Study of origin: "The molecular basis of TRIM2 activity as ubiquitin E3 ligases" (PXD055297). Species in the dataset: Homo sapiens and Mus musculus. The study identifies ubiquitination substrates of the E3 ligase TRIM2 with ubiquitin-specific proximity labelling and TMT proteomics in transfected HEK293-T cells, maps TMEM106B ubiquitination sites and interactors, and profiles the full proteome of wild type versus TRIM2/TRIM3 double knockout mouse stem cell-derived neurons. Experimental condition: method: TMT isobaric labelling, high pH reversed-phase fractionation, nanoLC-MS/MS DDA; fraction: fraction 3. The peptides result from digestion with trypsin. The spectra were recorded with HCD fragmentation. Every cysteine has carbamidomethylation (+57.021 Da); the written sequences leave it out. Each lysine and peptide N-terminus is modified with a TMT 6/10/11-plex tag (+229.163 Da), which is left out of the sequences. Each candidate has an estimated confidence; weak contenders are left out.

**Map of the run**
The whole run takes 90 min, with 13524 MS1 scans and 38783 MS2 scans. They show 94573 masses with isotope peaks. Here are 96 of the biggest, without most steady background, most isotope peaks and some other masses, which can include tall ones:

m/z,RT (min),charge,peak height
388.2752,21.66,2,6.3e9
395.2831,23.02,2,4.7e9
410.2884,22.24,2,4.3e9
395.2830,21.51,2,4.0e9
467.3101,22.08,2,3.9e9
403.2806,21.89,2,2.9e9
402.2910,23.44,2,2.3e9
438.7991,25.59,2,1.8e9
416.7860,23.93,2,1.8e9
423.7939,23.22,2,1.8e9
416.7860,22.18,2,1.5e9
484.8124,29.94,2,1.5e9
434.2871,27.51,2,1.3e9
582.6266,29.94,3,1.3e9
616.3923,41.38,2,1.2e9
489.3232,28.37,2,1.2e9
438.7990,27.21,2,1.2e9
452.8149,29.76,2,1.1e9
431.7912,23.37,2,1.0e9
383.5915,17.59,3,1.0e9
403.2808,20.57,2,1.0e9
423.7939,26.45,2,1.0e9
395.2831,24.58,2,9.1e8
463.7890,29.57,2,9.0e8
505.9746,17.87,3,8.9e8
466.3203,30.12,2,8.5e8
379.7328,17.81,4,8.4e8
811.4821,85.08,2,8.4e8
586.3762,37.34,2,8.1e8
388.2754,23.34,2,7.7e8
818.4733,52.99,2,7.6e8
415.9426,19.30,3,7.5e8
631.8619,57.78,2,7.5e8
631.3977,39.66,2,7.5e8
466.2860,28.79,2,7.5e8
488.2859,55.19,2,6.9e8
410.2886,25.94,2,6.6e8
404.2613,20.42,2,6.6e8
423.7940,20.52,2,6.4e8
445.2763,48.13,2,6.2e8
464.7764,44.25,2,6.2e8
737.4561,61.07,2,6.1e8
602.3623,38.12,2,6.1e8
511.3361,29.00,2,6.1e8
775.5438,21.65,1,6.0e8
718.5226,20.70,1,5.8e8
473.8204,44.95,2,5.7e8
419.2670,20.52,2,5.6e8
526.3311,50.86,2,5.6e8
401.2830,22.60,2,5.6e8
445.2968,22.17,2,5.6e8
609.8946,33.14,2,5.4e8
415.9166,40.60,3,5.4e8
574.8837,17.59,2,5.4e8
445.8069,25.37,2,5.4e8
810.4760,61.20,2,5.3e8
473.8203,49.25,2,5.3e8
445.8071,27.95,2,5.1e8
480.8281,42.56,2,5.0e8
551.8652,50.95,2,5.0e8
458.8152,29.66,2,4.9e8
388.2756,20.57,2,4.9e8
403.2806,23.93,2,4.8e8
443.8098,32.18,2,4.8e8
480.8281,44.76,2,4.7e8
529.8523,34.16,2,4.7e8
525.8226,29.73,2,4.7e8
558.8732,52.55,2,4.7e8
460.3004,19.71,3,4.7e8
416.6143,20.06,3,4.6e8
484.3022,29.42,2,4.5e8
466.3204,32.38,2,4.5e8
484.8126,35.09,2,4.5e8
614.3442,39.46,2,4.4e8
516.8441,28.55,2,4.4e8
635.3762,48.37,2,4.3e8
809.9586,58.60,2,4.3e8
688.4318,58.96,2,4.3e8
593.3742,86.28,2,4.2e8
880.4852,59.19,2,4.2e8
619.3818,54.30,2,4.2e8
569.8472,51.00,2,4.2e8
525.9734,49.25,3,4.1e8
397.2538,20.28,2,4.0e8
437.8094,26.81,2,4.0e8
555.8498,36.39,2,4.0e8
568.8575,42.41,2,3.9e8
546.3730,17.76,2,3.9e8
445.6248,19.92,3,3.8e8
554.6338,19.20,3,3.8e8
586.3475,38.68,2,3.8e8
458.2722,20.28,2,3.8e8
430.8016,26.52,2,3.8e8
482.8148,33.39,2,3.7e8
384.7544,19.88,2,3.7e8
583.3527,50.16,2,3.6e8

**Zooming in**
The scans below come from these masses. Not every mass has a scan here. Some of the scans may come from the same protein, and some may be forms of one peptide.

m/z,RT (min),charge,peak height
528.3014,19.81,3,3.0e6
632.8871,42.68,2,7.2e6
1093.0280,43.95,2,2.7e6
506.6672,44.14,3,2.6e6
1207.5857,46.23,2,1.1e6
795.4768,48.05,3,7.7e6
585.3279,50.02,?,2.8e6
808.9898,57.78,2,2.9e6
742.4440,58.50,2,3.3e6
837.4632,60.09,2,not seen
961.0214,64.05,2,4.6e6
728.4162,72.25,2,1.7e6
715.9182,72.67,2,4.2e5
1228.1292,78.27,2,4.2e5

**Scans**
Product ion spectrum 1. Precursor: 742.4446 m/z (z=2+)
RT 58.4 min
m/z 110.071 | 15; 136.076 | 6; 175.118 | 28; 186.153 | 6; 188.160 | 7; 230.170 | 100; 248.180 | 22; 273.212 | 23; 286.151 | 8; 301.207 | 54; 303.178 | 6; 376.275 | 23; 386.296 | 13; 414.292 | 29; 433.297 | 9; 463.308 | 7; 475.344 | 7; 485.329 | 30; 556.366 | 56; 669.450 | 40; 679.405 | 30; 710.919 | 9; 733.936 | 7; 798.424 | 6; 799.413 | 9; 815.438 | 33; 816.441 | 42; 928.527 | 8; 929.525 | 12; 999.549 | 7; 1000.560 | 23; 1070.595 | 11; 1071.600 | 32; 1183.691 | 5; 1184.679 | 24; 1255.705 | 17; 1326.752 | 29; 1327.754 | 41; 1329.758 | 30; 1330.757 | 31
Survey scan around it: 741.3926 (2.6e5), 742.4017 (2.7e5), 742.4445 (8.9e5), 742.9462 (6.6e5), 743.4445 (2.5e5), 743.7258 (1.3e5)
Ions assigned: cleaved tag 230.170; b4 556.366; b1 301.207; b5 669.450; y8 815.438; b3 485.329; b2 414.292; y1 175.118; a1 273.212; a2 386.296; y11 1070.595; y2-NH3 286.151; y9 928.527; p-NH3^2 733.936; y2 303.178; y12 1183.691
Rank 1: ALAALPSAGSLQR
Match confidence: 99%
From: Protein scribble homolog (Scrib, Q80U72)

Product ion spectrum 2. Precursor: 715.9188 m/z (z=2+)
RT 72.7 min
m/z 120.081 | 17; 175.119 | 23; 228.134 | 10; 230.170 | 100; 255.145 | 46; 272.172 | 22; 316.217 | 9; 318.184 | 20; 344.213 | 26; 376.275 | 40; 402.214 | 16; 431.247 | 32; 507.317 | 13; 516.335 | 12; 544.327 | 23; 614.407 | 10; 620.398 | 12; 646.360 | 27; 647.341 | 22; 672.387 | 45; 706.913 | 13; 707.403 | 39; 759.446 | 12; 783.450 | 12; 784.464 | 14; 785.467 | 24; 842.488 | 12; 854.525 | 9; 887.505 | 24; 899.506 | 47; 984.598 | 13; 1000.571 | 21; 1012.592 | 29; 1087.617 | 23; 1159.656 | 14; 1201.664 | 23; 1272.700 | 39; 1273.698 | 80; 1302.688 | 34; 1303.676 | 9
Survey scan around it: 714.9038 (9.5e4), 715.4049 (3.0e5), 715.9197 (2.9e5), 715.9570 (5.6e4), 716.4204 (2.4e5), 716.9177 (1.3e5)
Ions assigned: cleaved tag 230.170; b7 899.506; y2-NH3 255.145; b4 672.387; p-NH3^2 707.403; b2 431.247; b8 1012.592; y6 646.360; b1 344.213; b5 785.467; y8 887.505; y10 1087.617; y1 175.119; b3 544.327; y2 272.172; y9 1000.571; F immonium 120.081; y3-NH3 402.214; b9 1159.656; a8 984.598; p-H2O^2 706.913; b6 842.488; y7 759.446; a3 516.335; IGG internal 228.134; a1 316.217
Rank 1: NSIQIGGLFPR
Match confidence: 99%
From: Glutamate receptor 2 (Gria2, P23819)

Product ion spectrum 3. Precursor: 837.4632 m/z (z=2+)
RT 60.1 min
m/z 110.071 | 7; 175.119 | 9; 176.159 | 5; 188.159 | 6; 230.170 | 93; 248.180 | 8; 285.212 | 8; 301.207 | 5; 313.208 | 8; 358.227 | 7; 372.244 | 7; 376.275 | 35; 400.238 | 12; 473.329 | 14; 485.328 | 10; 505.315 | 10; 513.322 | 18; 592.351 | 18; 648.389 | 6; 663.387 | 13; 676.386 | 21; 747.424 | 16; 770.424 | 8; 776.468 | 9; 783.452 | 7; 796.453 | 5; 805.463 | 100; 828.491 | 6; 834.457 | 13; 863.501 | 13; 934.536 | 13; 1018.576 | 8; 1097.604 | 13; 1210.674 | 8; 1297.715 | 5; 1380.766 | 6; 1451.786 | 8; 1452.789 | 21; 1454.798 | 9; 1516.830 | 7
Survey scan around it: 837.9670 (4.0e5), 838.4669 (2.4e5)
Ions assigned: p-CH4SO^2 805.463; cleaved tag 230.170; y1 376.275; b4-CH4SO 676.386; y3 592.351; b3-CH4SO 513.322; b5-CH4SO 747.424; y6 863.501; y4 663.387; y8 1097.604; y7 934.536; b6-CH4SO 834.457; b2-CH4SO 400.238; y2 505.315; y5 776.468; b8-CH4SO 1018.576; y9 1210.674; y10 1297.715
Rank 1: M(+15.99)SLYASLASEK
Match confidence: 99%
From: Microtubule-associated protein 1B (Map1b, P14873)

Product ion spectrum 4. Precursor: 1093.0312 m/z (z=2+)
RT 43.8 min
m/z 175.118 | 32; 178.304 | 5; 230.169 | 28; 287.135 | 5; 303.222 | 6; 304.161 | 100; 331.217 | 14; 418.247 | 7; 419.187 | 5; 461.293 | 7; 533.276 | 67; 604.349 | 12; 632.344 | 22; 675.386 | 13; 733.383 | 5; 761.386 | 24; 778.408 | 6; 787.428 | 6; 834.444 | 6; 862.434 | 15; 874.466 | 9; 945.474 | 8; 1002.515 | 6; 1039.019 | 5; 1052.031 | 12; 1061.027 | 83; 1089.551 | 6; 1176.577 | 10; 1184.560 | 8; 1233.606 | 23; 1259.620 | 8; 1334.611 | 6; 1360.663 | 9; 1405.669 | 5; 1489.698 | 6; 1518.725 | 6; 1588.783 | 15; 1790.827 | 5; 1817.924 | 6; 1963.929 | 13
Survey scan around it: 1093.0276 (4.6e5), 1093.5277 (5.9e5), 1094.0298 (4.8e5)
Ions assigned: y2 304.161; p-CH4SO^2 1061.027; b3 533.276; y1 175.118; cleaved tag 230.169; b5 761.386; b4 632.344; y15-CH4SO 1588.783; b6 862.434; b1 331.217; a4 604.349; y11 1176.577; y13-CH4SO 1360.663; y8 874.466; y12-CH4SO 1259.620; b7-CH4SO 945.474; b2 418.247; y10 1089.551; a6 834.444; y7 787.428; y9 1002.515; a1 303.222; y3 419.187; y2-NH3 287.135; y17-CH4SO 1790.827; b12-CH4SO 1405.669
Rank 1: TSDVETM(+15.99)SSQSALALDER
Match confidence: 99%
From: Microtubule-associated protein 1B (Map1b, P14873)

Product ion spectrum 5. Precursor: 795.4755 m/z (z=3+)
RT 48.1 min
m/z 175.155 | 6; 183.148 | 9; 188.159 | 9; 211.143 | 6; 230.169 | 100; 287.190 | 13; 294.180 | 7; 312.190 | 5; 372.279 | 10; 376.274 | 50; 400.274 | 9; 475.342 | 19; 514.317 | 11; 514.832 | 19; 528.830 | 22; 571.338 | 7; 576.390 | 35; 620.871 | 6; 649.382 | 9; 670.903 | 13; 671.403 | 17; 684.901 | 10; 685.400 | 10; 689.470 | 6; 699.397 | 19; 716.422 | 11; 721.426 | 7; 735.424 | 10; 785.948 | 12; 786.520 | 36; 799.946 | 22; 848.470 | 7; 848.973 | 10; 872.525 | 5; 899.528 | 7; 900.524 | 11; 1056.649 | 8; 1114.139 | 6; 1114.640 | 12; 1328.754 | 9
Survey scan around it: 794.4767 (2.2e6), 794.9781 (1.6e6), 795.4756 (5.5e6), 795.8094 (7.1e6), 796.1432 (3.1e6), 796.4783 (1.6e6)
Ions assigned: cleaved tag 230.169; y1 376.274; y5 786.520; y3 576.390; b12^2 799.946; b6^2 528.830; b5 699.397; y2 475.342; a5 671.403; b1 287.190; b3 514.317; b10^2 isotope 685.400; b11^2 735.424; b13^2 isotope 848.973; a2 372.279; b10^2 684.901; PI-CO internal 183.148; b9^2 649.382; b2 400.274; y11 1328.754; b6 1056.649; b13^2 848.470; b4 571.338; PIT-H2O internal 294.180; b8^2 620.871; PI internal 211.143; y4 689.470; PIT internal 312.190
Rank 1: GLNGQKPSGATEPITVK
Match confidence: 99%
From: ELAV-like protein 4 (Elavl4, Q61701)

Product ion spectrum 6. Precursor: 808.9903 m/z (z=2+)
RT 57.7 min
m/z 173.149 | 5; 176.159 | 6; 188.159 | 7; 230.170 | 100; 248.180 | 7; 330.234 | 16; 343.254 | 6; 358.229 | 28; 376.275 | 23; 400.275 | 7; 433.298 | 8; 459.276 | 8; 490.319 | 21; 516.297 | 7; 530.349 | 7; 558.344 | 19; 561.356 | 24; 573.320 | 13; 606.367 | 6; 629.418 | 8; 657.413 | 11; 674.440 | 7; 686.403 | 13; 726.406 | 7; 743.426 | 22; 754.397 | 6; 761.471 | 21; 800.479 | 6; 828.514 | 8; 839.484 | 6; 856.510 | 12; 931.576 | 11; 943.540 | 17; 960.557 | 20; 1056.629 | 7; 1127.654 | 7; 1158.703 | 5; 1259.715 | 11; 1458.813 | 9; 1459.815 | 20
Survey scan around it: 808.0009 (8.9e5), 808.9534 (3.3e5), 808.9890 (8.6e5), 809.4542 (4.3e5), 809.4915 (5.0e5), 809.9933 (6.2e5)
Ions assigned: cleaved tag 230.170; b1 358.229; y4 561.356; y1 376.275; b6 743.426; y3 490.319; y6 761.471; b8 943.540; a1 330.234; b4 573.320; b5 686.403; b7 856.510; y8 931.576; y5-NH3 657.413; a7 828.514; y2 433.298; b2 459.276; y5 674.440; b10 1127.654; b9 1056.629; b3 516.297; p-NH3^2 800.479; b7-NH3 839.484; y11 1158.703
Rank 1: QTGGLGISIAGGK
Match confidence: 99%
From: Protein scribble homolog (Scrib, Q80U72)

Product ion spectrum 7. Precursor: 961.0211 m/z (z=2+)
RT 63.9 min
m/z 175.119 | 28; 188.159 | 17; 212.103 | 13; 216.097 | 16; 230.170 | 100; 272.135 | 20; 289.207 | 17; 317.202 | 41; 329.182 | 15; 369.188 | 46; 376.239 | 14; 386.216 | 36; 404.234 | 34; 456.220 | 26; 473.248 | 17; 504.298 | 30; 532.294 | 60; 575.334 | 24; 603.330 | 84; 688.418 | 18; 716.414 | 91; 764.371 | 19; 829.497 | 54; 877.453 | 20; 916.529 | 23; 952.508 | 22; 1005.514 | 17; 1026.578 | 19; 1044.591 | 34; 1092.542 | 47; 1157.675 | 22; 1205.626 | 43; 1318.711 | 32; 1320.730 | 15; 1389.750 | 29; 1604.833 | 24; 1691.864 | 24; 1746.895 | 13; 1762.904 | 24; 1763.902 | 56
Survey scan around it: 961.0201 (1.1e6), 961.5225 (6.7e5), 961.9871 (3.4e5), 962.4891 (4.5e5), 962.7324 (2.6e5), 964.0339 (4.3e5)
Ions assigned: cleaved tag 230.170; b5 716.414; b4 603.330; b3 532.294; b6 829.497; y9 1092.542; y3-NH3 369.188; y10 1205.626; b1 317.202; y3 386.216; b8 1044.591; b2 404.234; y11 1318.711; a3 504.298; y12 1389.750; y1 175.119; y4-NH3 456.220; a4 575.334; y14 1604.833; b7 916.529; p-NH3^2 952.508; b9 1157.675; y2-NH3 272.135; y7 877.453; b8-H2O 1026.578; y6 764.371; a5 688.418; a1 289.207; y8 1005.514; y4 473.248; SQ internal 216.097; LSQ internal 329.182; b10 1320.730; a2 376.239; PN internal 212.103
Rank 1: SSQALLSQLYQSPNR
Match confidence: 99%
From: ELAV-like protein 4 (Elavl4, Q61701)

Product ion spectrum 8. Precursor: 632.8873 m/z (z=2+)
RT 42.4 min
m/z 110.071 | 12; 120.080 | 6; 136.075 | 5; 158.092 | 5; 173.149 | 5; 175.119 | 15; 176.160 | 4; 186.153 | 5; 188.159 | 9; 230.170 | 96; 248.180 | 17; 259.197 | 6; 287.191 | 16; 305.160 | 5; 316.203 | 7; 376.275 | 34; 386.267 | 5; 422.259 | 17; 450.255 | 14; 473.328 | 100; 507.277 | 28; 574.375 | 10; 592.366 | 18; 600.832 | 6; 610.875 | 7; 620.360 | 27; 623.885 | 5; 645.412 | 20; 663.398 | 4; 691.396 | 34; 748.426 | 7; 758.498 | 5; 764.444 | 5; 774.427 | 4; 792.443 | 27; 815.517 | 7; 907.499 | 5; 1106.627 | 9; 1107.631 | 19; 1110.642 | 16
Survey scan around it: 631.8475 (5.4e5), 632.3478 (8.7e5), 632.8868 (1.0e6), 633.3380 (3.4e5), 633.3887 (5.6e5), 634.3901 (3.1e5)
Ions assigned: y2 473.328; cleaved tag 230.170; y1 376.275; b5 691.396; b3 507.277; b4 620.360; b6 792.443; y4 645.412; a4 592.366; a2 422.259; b1 287.191; b2 450.255; y3 574.375; y6 815.517; a1 259.197; p-H2O^2 623.885; a6 764.444; Y immonium 136.075; y5 758.498; b6-H2O 774.427; a5 663.398
Rank 1: GYGIATPK
Match confidence: 99%
From: Glutamate receptor 2 (Gria2, P23819) (or a close relative)

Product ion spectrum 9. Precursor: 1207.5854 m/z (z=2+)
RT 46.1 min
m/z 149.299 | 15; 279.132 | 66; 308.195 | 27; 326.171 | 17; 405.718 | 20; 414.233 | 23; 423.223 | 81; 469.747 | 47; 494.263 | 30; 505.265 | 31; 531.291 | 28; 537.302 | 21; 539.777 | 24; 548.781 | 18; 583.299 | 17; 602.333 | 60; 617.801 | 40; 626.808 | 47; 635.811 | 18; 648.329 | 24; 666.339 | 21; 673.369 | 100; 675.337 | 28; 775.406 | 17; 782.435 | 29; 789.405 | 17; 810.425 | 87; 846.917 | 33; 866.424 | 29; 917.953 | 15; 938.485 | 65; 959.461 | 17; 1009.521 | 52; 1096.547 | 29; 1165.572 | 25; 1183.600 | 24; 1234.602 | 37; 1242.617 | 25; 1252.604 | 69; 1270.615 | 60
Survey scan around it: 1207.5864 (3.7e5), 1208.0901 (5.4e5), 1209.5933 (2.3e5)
Ions assigned: b5 673.369; b6 810.425; PPID internal 423.223; b11-H2O 1252.604; y2 279.132; b7 938.485; b11 1270.615; b4 602.333; b8 1009.521; b11-H2O^2 626.808; b15^2 846.917; b9 1096.547; a6 782.435; b12-H2O^2 675.337; b3 531.291; PPI internal 308.195; a11 1242.617; b10-H2O 1165.572; b11^2 635.811; PID internal 326.171; b14^2 789.405; b17^2 917.953
Rank 1: ETAAAHQASSSPPIDAATAEPY
Match confidence: 99%
From: Microtubule-associated protein 1B (Map1b, P14873)

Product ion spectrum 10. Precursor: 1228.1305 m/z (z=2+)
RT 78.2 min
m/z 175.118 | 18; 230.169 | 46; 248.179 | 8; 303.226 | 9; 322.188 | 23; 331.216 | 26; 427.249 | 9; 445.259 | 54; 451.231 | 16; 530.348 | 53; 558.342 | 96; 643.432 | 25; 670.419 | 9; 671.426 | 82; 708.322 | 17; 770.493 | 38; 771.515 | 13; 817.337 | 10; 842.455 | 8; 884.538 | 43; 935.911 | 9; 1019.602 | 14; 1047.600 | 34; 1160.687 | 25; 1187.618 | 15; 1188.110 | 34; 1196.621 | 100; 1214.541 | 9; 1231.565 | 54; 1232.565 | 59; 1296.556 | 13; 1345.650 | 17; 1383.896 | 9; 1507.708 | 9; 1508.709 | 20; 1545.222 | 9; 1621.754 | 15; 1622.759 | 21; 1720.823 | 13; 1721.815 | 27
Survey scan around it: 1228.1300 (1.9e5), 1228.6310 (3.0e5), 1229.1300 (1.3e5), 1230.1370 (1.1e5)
Ions assigned: b3 558.342; b4 671.426; y10-CH4SO isotope 1232.565; y10-CH4SO 1231.565; b2 445.259; a3 530.348; cleaved tag 230.169; b6 884.538; b5 770.493; b7 1047.600; b1 331.216; a4 643.432; b8 1160.687; y2 322.188; y13-CH4SO isotope 1622.759; y1 175.118; y5 708.322; y3 451.231; y13-CH4SO 1621.754; a7 1019.602; y14-CH4SO 1720.823; y12-CH4SO 1507.708; a1 303.226; b2-H2O 427.249
Rank 1: TNLIVNYLPQNM(+15.99)TQEEFR
Match confidence: 99%
From: ELAV-like protein 4 (Elavl4, Q61701)

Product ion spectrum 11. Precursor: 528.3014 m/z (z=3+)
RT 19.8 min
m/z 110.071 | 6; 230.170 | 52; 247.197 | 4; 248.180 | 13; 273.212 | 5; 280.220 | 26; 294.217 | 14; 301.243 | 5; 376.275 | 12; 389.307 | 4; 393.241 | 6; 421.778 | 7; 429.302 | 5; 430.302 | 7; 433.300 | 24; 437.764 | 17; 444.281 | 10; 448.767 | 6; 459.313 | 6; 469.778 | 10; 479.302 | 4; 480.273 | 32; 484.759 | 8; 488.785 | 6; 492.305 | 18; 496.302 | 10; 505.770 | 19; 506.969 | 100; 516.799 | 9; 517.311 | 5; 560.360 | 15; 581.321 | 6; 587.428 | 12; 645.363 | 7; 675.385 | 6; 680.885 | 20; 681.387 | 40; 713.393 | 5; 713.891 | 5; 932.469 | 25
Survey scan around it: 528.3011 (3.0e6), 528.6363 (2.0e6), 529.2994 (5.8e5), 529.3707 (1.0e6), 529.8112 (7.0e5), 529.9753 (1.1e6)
Ions assigned: p-CH4SO^3 506.969; cleaved tag 230.170; b4^2 480.273; y6-CH4SO 932.469; y3-CH4SO 560.360; b1^2 294.217; b1 587.428; y1 376.275; y4-CH4SO 675.385; y2-CH4SO 459.313
Rank 1: KPCDTM(+15.99)K
Match confidence: 90%
From: Glutamate receptor 2 (Gria2, P23819) (or a close relative)

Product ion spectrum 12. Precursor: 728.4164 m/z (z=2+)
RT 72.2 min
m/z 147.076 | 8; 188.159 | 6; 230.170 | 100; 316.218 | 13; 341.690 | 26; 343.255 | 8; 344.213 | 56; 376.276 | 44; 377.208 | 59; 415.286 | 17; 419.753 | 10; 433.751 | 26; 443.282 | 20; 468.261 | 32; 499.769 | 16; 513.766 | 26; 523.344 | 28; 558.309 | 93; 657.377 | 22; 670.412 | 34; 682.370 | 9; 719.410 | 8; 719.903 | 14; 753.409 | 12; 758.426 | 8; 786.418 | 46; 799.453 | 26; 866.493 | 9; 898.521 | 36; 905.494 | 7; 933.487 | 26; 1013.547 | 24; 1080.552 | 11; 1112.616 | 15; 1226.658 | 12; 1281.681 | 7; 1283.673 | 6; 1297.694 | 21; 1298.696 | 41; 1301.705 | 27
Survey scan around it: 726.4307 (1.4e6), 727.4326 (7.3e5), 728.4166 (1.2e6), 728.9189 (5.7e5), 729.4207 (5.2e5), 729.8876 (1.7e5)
Ions assigned: cleaved tag 230.170; b3 558.309; b1 344.213; b5 786.418; y1 376.276; y5 898.521; y3 670.412; y2 523.344; b6 933.487; y4 799.453; y6 1013.547; b4 657.377; b2 443.282; a2 415.286; y7 1112.616; p-NH3^2 719.903; a1 316.218; b7 1080.552; a5 758.426; p-H2O^2 719.410; a6 905.494
Rank 1: NVDVEFFK
Match confidence: 99%
From: Microtubule-associated protein 1B (Map1b, P14873)

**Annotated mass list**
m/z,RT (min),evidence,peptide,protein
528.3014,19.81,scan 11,KPCDTM(+15.99)K,Gria2 (or a close relative)
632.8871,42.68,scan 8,GYGIATPK,Gria2 (or a close relative)
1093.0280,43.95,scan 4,TSDVETM(+15.99)SSQSALALDER,Map1b
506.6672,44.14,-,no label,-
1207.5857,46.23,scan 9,ETAAAHQASSSPPIDAATAEPY,Map1b
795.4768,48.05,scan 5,GLNGQKPSGATEPITVK,Elavl4
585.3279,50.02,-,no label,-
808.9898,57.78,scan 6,QTGGLGISIAGGK,Scrib
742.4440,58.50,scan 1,ALAALPSAGSLQR,Scrib
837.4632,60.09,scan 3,M(+15.99)SLYASLASEK,Map1b
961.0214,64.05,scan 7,SSQALLSQLYQSPNR,Elavl4
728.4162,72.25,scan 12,NVDVEFFK,Map1b
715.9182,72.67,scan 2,NSIQIGGLFPR,Gria2
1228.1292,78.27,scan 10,TNLIVNYLPQNM(+15.99)TQEEFR,Elavl4

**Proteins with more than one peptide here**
- Scans 1 and 6: 2 peptides of Protein scribble homolog (Scrib, Q80U72). These scans cover residues 720-732 and 1256-1268 of its 1665 residues.
- Scans 2, 8 and 11: 3 peptides of Glutamate receptor 2 (Gria2, P23819). These scans cover residues 25-35, 737-743 and 752-759 of its 883 residues. 2 of the peptides could also come from a close relative.
- Scans 3, 4, 9 and 12: 4 peptides of Microtubule-associated protein 1B (Map1b, P14873). These scans cover residues 1473-1490, 1755-1765, 1805-1826 and 2367-2374 of its 2464 residues.
- Scans 5, 7 and 10: 3 peptides of ELAV-like protein 4 (Elavl4, Q61701). These scans cover residues 51-68, 197-213 and 222-236 of its 385 residues.